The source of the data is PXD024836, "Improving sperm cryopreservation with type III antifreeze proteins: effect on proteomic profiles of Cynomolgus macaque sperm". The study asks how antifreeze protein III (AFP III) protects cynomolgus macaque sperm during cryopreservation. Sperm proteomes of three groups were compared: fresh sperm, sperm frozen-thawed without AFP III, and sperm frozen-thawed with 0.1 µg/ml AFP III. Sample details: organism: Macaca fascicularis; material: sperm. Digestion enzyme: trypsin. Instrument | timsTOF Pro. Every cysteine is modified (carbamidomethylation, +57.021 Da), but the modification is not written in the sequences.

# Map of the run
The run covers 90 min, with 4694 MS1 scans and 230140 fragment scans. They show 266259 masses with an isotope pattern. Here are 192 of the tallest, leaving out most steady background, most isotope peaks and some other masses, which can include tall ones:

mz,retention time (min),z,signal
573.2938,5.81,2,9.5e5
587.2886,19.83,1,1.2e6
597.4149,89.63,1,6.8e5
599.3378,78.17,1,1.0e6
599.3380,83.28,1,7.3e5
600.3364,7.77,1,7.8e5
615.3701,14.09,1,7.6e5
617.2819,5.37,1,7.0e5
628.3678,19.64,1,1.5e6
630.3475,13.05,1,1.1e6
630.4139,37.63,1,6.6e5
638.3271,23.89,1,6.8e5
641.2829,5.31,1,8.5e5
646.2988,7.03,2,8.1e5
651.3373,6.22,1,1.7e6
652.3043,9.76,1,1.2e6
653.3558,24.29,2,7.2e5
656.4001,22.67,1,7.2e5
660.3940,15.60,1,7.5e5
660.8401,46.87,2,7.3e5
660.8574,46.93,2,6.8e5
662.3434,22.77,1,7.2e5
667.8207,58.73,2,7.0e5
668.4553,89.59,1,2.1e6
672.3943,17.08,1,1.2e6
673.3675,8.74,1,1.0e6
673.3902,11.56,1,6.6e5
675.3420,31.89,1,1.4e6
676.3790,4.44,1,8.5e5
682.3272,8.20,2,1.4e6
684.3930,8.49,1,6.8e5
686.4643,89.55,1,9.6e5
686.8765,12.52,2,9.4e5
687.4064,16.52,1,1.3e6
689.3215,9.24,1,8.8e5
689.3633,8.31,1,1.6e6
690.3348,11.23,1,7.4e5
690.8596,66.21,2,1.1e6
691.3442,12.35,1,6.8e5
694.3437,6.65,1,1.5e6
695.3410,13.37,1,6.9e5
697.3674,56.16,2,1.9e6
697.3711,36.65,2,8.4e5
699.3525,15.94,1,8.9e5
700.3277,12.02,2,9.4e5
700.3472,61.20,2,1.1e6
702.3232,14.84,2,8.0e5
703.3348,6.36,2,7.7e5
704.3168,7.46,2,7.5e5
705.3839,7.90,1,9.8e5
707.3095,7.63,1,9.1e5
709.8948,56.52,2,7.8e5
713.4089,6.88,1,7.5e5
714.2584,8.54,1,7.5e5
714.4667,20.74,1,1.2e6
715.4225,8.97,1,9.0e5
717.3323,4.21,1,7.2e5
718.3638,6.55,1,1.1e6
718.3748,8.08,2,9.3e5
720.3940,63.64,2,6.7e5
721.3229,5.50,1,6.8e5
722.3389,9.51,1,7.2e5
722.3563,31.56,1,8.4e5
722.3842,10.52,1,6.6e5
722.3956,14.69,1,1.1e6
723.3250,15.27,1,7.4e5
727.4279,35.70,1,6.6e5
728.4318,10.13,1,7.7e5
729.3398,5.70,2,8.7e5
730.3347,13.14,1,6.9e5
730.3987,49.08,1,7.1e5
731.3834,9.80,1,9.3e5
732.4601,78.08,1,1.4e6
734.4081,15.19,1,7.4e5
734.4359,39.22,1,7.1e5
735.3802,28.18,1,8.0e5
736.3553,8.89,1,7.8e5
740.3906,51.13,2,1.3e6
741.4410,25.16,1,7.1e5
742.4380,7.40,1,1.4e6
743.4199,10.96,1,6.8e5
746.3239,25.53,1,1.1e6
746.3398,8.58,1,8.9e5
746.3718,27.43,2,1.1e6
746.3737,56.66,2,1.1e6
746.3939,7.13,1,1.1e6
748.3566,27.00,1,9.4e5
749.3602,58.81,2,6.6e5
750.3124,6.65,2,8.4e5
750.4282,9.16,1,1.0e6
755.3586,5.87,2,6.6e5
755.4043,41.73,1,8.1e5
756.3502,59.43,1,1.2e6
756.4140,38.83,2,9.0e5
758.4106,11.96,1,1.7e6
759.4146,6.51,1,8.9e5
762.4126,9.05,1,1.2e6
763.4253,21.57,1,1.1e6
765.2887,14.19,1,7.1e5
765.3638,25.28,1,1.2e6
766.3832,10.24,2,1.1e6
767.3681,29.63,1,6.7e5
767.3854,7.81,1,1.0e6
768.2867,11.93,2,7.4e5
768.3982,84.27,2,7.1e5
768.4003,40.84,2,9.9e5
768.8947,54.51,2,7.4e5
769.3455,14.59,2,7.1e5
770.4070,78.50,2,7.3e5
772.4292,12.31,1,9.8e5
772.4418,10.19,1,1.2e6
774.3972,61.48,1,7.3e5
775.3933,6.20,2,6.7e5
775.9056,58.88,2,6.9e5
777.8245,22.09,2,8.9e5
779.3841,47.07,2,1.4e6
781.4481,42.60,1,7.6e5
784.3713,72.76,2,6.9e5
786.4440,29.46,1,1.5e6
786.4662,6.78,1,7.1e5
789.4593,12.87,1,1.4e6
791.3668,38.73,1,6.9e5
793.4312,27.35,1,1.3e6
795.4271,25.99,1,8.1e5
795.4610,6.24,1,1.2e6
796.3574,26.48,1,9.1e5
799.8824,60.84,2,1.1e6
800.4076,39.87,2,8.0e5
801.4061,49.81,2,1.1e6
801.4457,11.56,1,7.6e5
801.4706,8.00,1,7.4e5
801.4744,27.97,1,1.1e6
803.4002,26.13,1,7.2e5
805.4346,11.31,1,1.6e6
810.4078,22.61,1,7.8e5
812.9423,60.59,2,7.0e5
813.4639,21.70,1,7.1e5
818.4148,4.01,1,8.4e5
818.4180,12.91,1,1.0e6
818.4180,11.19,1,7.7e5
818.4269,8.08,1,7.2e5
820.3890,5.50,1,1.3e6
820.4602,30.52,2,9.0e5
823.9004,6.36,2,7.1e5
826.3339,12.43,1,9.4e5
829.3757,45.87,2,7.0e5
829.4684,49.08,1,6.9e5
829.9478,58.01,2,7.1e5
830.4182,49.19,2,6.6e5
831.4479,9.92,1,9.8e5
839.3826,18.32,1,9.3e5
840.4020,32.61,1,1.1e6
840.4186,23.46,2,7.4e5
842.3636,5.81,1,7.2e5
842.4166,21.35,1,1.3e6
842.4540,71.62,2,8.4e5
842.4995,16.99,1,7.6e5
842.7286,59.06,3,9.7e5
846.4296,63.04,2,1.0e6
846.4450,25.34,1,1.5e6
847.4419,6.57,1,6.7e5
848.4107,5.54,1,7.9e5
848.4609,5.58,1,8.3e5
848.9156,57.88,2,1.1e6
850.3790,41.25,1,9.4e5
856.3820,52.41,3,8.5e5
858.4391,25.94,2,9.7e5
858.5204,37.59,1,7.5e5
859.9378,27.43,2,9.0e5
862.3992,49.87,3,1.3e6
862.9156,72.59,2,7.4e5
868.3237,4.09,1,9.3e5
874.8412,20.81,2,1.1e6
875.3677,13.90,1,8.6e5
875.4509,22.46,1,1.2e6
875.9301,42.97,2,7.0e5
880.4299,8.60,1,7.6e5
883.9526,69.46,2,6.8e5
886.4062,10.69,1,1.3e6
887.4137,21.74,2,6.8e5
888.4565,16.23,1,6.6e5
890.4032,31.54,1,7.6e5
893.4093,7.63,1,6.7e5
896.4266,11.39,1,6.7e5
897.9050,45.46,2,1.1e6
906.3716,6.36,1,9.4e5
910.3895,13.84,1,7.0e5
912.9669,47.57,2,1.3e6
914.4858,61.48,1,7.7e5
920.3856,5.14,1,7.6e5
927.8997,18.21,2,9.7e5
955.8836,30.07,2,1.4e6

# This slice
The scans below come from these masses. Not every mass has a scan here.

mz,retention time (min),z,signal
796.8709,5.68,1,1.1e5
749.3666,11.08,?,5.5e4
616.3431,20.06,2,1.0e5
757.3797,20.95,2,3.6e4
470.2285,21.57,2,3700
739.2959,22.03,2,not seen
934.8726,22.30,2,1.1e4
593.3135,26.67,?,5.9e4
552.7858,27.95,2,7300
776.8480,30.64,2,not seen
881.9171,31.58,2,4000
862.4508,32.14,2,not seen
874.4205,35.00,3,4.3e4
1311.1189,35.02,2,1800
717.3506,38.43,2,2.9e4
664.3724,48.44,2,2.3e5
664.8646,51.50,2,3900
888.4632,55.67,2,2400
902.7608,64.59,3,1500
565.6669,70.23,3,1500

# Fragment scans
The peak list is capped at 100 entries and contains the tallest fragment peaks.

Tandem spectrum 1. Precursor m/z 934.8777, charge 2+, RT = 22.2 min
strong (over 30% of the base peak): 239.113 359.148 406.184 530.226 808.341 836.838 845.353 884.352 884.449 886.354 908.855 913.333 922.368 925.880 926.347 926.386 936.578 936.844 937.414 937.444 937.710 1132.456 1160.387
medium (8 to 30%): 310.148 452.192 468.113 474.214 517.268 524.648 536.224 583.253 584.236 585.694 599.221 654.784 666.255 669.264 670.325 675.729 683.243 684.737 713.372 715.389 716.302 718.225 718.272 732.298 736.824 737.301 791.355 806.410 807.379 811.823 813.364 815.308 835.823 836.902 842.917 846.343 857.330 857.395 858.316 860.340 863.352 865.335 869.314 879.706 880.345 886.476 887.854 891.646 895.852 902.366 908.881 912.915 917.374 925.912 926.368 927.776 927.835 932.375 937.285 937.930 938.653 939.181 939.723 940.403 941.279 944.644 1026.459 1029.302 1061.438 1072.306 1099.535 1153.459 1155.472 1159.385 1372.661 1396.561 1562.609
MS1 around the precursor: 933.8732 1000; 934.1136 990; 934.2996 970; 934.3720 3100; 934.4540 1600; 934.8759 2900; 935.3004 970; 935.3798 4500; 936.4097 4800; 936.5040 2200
Proposed peptide: THAYGWESEAAMECAR [confident]
Fragment annotation: 406.184 = y3, 666.255 = y5, 737.301 = y6, 808.341 = y7, 1153.459 = y10, 1396.561 = y12, 884.352 = y15(2+), 239.113 = b2, 310.148 = b3, 530.226 = b5, 716.302 = b6, 845.353 = b7, 932.375 = b8, 1061.438 = b9, 1132.456 = b10, 732.298 = b13(2+), 925.880 = precursor-H2O(2+), 926.368 = precursor-NH3(2+)

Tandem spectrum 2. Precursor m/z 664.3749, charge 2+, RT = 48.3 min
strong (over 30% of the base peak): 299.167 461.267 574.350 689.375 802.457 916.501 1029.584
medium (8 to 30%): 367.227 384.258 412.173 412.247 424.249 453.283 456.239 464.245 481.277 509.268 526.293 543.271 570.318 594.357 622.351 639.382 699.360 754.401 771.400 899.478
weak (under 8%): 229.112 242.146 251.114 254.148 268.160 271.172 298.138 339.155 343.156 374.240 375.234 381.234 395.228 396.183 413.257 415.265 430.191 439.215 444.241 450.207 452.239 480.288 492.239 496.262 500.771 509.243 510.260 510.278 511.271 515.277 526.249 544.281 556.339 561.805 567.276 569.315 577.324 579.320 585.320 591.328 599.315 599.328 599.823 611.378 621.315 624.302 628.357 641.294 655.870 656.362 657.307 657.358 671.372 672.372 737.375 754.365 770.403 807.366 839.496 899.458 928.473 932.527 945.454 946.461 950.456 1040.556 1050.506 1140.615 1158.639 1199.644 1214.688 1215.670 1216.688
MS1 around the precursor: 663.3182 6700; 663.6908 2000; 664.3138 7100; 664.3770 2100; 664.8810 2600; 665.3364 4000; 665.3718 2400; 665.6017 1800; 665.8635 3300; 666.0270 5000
Proposed peptide: LGQLNIDISNIK [confident]
Fragment annotation: 374.240 = y3, 461.267 = y4, 574.350 = y5, 689.375 = y6, 802.457 = y7, 916.501 = y8, 1029.584 = y9, 579.320 = y10(2+), 299.167 = b3, 412.247 = b4, 526.293 = b5, 639.382 = b6, 754.401 = b7, 444.241 = y4-NH3, 556.339 = y5-H2O, 671.372 = y6-H2O, 899.478 = y8-NH3, 1140.615 = y10-NH3, 570.318 = y10-H2O(2+), 599.315 = y11-NH3(2+), 395.228 = b4-NH3, 509.268 = b5-NH3, 622.351 = b6-NH3, 737.375 = b7-NH3, 271.172 = a3, 384.258 = a4, 611.378 = a6, 242.146 = int QL, 343.156 = int NID, 430.191 = int DISN, 456.239 = int LNID

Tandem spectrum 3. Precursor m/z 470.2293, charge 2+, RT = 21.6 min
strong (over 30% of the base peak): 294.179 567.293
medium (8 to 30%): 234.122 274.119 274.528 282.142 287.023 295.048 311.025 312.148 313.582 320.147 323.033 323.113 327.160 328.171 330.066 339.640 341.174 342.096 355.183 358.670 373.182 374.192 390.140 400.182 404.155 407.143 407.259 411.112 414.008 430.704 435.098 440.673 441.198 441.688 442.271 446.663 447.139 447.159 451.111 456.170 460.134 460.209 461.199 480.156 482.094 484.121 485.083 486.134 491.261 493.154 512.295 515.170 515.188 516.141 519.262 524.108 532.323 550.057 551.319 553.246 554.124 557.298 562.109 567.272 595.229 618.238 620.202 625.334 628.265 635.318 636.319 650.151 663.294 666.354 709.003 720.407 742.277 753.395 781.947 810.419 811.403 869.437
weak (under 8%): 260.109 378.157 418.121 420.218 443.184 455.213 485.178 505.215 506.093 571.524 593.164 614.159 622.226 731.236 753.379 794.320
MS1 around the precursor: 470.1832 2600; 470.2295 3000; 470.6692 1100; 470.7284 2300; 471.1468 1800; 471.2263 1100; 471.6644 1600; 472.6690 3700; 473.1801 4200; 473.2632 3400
Proposed peptide: EGSVCLFK [confident]
Fragment annotation: 294.179 = y2, 407.259 = y3, 567.293 = y4, 666.354 = y5, 753.395 = y6, 810.419 = y7, 515.188 = b5-H2O, 628.265 = b6-H2O

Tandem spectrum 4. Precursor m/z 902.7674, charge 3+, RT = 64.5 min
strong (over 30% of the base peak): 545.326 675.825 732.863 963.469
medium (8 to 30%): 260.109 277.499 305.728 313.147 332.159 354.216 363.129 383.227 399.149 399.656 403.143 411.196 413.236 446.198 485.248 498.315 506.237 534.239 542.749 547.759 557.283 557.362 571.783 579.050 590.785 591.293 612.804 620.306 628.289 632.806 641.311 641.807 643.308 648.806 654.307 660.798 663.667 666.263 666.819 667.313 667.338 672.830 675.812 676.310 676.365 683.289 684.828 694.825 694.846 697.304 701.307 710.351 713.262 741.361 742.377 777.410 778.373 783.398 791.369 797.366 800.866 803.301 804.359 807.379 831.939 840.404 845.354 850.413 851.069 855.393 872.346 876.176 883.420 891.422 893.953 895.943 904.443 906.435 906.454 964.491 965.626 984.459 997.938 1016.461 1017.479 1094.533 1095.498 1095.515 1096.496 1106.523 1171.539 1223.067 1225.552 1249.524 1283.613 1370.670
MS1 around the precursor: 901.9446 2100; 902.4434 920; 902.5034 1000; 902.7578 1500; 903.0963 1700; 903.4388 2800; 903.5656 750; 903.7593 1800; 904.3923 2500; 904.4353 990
Proposed peptide: GLQVVEHACSVTSLMMGETMPSITK [probable]
Fragment annotation: 545.326 = y5, 676.365 = y6, 777.410 = y7, 906.454 = y8, 963.469 = y9, 547.759 = y10(2+), 1225.552 = y11, 590.785 = b11(2+), 641.311 = b12(2+), 684.828 = b13(2+), 741.361 = b14(2+), 1096.496 = y20-H2O(2+), 632.806 = b12-NH3(2+), 675.825 = b13-H2O(2+), 676.310 = b13-NH3(2+), 732.863 = b14-NH3(2+), 332.159 = int SLM, 641.807 = b12(2+) iso1

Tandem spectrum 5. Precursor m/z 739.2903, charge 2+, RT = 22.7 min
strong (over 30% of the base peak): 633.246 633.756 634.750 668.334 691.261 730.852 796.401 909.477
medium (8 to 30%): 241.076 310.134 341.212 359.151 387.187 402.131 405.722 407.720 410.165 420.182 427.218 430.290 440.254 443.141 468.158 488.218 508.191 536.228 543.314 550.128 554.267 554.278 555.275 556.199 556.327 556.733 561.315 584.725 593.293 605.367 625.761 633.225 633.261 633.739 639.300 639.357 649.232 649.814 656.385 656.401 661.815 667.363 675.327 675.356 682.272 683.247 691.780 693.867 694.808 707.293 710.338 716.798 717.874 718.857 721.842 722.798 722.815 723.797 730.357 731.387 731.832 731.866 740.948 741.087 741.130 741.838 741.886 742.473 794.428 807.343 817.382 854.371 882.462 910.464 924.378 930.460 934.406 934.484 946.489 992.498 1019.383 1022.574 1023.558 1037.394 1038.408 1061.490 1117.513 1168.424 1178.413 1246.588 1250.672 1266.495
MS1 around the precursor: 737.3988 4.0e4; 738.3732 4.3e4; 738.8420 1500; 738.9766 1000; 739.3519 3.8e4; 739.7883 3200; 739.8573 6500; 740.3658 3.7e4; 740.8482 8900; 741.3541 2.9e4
Proposed peptide: PDPMDDTCFSHR [likely]
Fragment annotation: 807.343 = y6, 1037.394 = y8, 1168.424 = y9, 584.725 = y9(2+), 633.246 = y10(2+), 310.134 = b3, 556.199 = b5, 1019.383 = y8-H2O

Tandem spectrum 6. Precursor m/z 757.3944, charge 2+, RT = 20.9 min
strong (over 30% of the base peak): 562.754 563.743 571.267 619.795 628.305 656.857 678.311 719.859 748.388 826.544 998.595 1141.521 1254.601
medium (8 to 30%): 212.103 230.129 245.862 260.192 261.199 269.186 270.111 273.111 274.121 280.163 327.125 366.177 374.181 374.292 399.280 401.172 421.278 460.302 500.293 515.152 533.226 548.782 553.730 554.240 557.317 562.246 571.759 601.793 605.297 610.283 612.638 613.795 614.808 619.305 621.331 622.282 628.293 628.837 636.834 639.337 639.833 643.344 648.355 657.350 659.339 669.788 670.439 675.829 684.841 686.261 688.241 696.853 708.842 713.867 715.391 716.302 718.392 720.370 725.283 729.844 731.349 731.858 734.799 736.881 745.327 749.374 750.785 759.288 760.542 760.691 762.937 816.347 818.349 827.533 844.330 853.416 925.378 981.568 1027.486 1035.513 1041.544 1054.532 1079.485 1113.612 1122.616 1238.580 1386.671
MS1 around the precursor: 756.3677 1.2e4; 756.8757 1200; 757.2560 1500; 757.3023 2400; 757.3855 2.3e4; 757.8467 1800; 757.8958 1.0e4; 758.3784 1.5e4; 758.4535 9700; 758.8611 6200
Proposed peptide: SNAQDGDRPLSILK [confident]
Fragment annotation: 260.192 = y2, 460.302 = y4, 670.439 = y6, 826.544 = y7, 998.595 = y9, 1113.612 = y10, 557.317 = y10(2+), 621.331 = y11(2+), 656.857 = y12(2+), 713.867 = y13(2+), 401.172 = b4, 688.241 = b7, 844.330 = b8, 1141.521 = b11, 571.267 = b11(2+), 1254.601 = b12, 981.568 = y9-NH3, 648.355 = y12-NH3(2+), 562.246 = b11-H2O(2+), 562.754 = b11-NH3(2+), 619.305 = b12-NH3(2+), 675.829 = b13-NH3(2+), 816.347 = a8, 748.388 = precursor-H2O(2+)

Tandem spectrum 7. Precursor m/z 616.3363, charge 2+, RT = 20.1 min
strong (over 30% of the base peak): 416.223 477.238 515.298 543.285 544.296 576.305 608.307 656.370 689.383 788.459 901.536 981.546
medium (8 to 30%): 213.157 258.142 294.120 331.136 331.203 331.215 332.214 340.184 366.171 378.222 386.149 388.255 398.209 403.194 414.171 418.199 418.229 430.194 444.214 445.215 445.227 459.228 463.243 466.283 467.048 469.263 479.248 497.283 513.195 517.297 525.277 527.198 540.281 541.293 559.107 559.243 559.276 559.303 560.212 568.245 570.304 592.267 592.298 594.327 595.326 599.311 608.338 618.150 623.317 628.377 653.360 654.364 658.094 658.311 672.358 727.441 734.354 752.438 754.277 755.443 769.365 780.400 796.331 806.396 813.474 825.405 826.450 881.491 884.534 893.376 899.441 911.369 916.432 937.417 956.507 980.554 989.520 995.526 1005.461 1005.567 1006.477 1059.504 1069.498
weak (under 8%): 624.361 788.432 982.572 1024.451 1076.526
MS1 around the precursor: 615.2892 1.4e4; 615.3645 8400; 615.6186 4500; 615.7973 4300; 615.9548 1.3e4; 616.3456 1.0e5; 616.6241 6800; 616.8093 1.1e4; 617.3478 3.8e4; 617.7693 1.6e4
Proposed peptide: no confident match

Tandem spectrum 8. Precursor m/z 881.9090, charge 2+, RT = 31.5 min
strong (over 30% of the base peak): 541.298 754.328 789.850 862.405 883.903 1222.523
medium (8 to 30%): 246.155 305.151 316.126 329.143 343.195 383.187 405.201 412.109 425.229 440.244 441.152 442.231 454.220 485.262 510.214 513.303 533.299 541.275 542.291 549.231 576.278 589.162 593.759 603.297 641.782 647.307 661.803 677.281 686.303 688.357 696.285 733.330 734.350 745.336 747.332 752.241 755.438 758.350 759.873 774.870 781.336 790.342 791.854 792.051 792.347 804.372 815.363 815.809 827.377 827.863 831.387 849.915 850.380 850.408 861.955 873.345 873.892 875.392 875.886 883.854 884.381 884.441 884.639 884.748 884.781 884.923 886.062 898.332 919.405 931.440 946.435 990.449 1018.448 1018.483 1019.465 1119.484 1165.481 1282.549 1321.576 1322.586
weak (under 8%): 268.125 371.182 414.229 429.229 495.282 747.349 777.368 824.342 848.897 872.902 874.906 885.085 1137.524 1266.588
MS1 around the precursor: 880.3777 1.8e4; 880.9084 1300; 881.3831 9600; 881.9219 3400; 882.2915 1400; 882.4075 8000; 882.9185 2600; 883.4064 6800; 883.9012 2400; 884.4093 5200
Proposed peptide: ALAGEVGM(+15.99)SNELDDVAR [confident]
Fragment annotation: 246.155 = y2, 688.357 = y6, 931.440 = y8, 1018.483 = y9, 1222.523 = y11, 1321.576 = y12, 754.328 = y14(2+), 789.850 = y15(2+), 442.231 = b5, 541.298 = b6, 946.435 = b10, 745.336 = y14-H2O(2+), 781.336 = y15-NH3(2+), 414.229 = a5, 513.303 = a6, 849.915 = precursor-CH4SO(2+), 872.902 = precursor-H2O(2+), 1322.586 = y12 iso1

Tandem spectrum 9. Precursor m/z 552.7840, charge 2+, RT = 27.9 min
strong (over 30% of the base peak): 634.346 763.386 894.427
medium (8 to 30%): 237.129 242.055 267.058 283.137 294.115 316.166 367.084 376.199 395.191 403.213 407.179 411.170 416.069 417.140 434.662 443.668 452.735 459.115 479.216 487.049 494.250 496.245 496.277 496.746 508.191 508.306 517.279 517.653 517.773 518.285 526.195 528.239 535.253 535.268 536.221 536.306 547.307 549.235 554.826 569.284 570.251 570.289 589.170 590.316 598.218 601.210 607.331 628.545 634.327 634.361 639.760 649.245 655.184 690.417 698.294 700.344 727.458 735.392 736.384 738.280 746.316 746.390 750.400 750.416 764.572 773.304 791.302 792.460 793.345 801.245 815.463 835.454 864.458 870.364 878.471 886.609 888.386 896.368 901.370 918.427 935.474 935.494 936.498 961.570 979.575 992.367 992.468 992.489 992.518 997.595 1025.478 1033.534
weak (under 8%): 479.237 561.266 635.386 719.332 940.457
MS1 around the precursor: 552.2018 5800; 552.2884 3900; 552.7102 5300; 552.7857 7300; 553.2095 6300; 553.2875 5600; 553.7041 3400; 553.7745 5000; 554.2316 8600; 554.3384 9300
Proposed peptide: IPMEGLTTSR [confident]
Fragment annotation: 634.346 = y6, 763.386 = y7, 894.427 = y8, 496.245 = y9(2+), 528.239 = b5, 496.746 = y9(2+) iso1

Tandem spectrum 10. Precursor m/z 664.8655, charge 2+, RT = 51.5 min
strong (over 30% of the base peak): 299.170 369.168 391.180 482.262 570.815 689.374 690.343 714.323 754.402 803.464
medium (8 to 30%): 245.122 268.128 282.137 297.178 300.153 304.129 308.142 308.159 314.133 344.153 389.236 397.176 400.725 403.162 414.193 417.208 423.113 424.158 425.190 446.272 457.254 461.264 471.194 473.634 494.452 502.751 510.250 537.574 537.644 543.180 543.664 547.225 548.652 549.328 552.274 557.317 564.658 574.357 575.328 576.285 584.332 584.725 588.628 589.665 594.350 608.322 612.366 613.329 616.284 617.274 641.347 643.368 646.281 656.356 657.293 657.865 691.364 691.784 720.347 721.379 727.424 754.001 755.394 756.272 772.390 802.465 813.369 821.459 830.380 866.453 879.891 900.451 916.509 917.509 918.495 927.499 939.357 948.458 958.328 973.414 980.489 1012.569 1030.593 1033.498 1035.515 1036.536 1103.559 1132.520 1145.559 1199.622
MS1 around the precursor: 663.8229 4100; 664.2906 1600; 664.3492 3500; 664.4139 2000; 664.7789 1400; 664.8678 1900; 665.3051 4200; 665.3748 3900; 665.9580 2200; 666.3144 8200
Proposed peptide: LAEVNIDISNIK [possible]; alternatively LGQ(+0.98)LNIDISNIK [unlikely]; alternatively LGQLN(+0.98)IDISNIK [unlikely]
Fragment annotation, assuming the first: 461.264 = y4, 574.357 = y5, 689.374 = y6, 802.465 = y7, 916.509 = y8, 608.322 = y11(2+), 755.394 = b7, 510.250 = b5-NH3, 656.356 = precursor-NH3(2+), 917.509 = y8 iso1

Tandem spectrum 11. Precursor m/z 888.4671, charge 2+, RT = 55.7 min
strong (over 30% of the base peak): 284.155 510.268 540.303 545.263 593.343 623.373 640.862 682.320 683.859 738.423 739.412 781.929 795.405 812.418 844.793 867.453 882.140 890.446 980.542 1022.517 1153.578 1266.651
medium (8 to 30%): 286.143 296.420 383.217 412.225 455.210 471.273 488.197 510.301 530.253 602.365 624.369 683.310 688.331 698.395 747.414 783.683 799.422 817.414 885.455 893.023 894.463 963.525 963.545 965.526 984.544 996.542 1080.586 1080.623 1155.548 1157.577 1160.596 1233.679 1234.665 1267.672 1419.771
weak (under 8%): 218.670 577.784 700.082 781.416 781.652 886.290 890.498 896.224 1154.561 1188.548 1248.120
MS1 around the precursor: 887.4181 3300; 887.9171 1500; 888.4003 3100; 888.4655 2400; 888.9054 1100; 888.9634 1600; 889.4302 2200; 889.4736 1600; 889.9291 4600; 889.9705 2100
Proposed peptide: VDPVVIMQVIHPDGTR [probable]
Fragment annotation: 545.263 = y5, 682.320 = y6, 795.405 = y7, 894.463 = y8, 1022.517 = y9, 1153.578 = y10, 1266.651 = y11, 781.416 = y14(2+), 510.301 = b5, 623.373 = b6, 963.525 = b9-H2O, 284.155 = a3

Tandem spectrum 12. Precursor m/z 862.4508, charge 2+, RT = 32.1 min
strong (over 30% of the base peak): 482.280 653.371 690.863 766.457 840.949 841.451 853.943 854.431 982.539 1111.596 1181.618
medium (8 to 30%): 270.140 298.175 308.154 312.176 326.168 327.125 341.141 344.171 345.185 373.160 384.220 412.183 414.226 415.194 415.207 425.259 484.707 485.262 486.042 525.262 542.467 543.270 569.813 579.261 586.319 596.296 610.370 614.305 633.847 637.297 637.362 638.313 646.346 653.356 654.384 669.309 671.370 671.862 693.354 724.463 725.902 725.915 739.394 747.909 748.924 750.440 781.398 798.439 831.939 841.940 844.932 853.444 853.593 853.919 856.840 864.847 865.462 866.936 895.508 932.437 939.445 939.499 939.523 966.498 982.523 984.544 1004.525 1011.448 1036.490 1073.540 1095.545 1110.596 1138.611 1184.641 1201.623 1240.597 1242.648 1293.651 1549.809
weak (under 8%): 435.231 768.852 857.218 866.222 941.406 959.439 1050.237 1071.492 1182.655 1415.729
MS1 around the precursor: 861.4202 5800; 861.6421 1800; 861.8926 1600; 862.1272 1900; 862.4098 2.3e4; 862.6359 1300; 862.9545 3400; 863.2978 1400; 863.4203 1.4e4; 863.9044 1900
Proposed peptide: ETLAQAQSELK(+43.01)GLHR [probable]
Fragment annotation: 312.176 = y2, 425.259 = y3, 482.280 = y4, 653.371 = y5, 766.457 = y6, 895.508 = y7, 982.539 = y8, 1110.596 = y9, 1181.618 = y10, 690.863 = y12(2+), 543.270 = b5, 614.305 = b6, 1242.648 = b11, 1549.809 = b14, 646.346 = y11-H2O(2+), 326.168 = b3-H2O, 525.262 = b5-H2O, 596.296 = b6-H2O, 941.406 = b9-NH3, 586.319 = a6, 853.444 = precursor-H2O(2+), 853.943 = precursor-NH3(2+), 384.220 = int LAQA, 415.194 = int QAQS

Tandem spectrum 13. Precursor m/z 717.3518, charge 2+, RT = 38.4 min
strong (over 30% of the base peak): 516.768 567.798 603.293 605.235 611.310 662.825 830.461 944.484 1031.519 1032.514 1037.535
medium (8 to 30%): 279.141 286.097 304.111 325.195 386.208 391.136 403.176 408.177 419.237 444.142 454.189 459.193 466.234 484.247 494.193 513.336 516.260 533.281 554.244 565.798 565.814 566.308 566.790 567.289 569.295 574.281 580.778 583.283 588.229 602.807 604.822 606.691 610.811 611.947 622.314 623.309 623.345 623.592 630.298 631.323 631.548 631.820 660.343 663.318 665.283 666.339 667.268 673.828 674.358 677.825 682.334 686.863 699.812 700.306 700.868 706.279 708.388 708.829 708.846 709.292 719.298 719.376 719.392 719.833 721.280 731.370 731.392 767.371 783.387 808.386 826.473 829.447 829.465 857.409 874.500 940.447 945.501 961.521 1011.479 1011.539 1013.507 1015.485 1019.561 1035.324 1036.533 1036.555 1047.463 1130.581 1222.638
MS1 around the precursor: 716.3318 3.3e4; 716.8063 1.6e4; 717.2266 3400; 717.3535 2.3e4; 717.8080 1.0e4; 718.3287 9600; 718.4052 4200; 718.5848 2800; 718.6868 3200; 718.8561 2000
Proposed peptide: STDVSDLLHQYR [confident]
Fragment annotation: 466.234 = y3, 603.293 = y4, 829.465 = y6, 944.484 = y7, 1031.519 = y8, 516.260 = y8(2+), 1130.581 = y9, 565.798 = y9(2+), 623.309 = y10(2+), 673.828 = y11(2+), 304.111 = b3, 403.176 = b4, 605.235 = b6, 630.298 = b11(2+), 1013.507 = y8-H2O, 286.097 = b3-H2O, 700.306 = b7-H2O, 708.846 = precursor-NH3(2+)

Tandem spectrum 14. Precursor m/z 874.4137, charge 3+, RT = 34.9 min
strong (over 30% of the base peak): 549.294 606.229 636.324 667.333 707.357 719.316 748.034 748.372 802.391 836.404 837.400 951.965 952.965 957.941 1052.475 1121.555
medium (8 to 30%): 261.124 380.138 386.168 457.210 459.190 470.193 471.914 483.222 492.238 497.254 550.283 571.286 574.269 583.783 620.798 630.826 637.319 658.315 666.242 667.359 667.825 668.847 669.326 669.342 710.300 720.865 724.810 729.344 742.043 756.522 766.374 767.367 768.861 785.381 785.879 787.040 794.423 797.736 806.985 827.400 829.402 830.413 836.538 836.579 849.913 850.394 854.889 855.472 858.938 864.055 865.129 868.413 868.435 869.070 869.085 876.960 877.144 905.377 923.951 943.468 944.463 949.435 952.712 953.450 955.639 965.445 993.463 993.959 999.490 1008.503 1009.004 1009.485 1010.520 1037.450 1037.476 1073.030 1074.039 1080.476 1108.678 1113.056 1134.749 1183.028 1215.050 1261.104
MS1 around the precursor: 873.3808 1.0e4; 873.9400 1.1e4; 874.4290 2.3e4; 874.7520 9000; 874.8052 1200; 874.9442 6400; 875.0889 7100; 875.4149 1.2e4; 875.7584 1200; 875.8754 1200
Proposed peptide: TDYPEIGEGKPTPALSEEASSSSIR [confident]
Fragment annotation: 549.294 = y5, 636.324 = y6, 707.357 = y7, 836.404 = y8, 965.445 = y9, 483.222 = y9(2+), 1052.475 = y10, 667.333 = y13(2+), 766.374 = y15(2+), 830.413 = y16(2+), 858.938 = y17(2+), 951.965 = y19(2+), 1008.503 = y20(2+), 1073.030 = y21(2+), 1121.555 = y22(2+), 748.034 = y22(3+), 802.391 = y23(3+), 380.138 = b3, 606.229 = b5, 719.316 = b6, 905.377 = b8, 785.381 = b15(2+), 957.941 = b18(2+), 993.463 = b19(2+), 1080.476 = b21(2+), 574.269 = y11-H2O(2+), 658.315 = y13-H2O(2+), 999.490 = y20-H2O(2+), 1113.056 = y22-NH3(2+), 459.190 = b4-H2O, 949.435 = b18-NH3(2+), 1215.050 = b24-H2O(2+), 868.413 = precursor-H2O(3+), 748.372 = y22(3+) iso1, 785.879 = b15(2+) iso1, 993.959 = b19(2+) iso1, 1009.004 = y20(2+) iso1

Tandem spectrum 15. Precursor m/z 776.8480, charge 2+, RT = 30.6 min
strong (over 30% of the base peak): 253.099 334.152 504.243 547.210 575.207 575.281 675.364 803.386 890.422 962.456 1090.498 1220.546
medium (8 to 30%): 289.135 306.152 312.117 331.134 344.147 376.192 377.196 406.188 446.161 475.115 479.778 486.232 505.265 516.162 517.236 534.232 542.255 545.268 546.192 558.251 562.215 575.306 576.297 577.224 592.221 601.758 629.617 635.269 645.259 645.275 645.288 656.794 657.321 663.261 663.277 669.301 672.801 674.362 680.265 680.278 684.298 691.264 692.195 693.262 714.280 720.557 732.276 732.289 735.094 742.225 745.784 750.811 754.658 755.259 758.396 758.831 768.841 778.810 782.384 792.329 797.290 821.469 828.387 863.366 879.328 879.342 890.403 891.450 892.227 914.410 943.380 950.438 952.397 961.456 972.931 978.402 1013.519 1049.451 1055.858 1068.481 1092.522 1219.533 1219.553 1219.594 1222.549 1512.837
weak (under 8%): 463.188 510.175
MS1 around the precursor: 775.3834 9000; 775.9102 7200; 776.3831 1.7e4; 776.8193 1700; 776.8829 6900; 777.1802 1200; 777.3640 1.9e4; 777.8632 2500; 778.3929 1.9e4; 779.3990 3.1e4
Proposed peptide: WFEEASEVAQSNR [confident]
Fragment annotation: 376.192 = y3, 504.243 = y4, 575.281 = y5, 674.362 = y6, 803.386 = y7, 890.422 = y8, 961.456 = y9, 1090.498 = y10, 1219.553 = y11, 334.152 = b2, 463.188 = b3, 663.277 = b5, 879.342 = b7, 978.402 = b8, 1049.451 = b9, 486.232 = y4-H2O, 558.251 = y5-NH3, 657.321 = y6-NH3, 601.758 = y11-NH3(2+), 645.259 = b5-H2O, 732.289 = b6-H2O, 306.152 = a2, 1220.546 = y11 iso1

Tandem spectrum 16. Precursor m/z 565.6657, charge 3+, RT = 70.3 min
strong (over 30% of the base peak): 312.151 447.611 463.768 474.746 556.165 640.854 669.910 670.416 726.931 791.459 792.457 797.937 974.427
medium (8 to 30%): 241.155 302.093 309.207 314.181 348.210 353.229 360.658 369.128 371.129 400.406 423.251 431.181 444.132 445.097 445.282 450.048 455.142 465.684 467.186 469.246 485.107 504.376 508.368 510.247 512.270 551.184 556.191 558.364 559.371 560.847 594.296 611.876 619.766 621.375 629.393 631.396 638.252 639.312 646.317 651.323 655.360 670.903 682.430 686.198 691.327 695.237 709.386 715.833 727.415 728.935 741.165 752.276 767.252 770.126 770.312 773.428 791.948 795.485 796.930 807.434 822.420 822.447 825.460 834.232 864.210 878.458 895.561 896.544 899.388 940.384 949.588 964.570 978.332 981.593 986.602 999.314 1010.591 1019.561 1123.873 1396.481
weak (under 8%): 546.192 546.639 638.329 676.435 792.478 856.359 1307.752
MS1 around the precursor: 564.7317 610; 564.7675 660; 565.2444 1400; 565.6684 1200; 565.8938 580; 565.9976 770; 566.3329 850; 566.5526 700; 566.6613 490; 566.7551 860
Proposed peptide: LENPVRPFLAILGGAK [probable]
Fragment annotation: 445.282 = y5, 558.364 = y6, 629.393 = y7, 986.602 = y10, 669.910 = y13(2+), 726.931 = y14(2+), 791.459 = y15(2+), 709.386 = b6, 314.181 = y4-H2O, 670.416 = y13(2+) iso1

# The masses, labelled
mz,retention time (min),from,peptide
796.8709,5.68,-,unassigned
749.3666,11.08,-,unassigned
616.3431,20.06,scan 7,unassigned
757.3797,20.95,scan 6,SNAQDGDRPLSILK
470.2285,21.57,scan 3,EGSVCLFK
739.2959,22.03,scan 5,PDPMDDTCFSHR (uncertain)
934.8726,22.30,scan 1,THAYGWESEAAMECAR
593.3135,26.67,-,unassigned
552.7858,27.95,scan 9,IPMEGLTTSR
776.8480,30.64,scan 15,WFEEASEVAQSNR
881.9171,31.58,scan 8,ALAGEVGM(+15.99)SNELDDVAR
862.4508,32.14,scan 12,ETLAQAQSELK(+43.01)GLHR
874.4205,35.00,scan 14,TDYPEIGEGKPTPALSEEASSSSIR
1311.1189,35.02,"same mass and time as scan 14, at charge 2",TDYPEIGEGKPTPALSEEASSSSIR
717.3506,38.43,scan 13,STDVSDLLHQYR
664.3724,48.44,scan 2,LGQLNIDISNIK
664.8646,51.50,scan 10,LAEVNIDISNIK (only a guess)
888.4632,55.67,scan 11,VDPVVIMQVIHPDGTR
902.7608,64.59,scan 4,GLQVVEHACSVTSLMMGETMPSITK
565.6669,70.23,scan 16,LENPVRPFLAILGGAK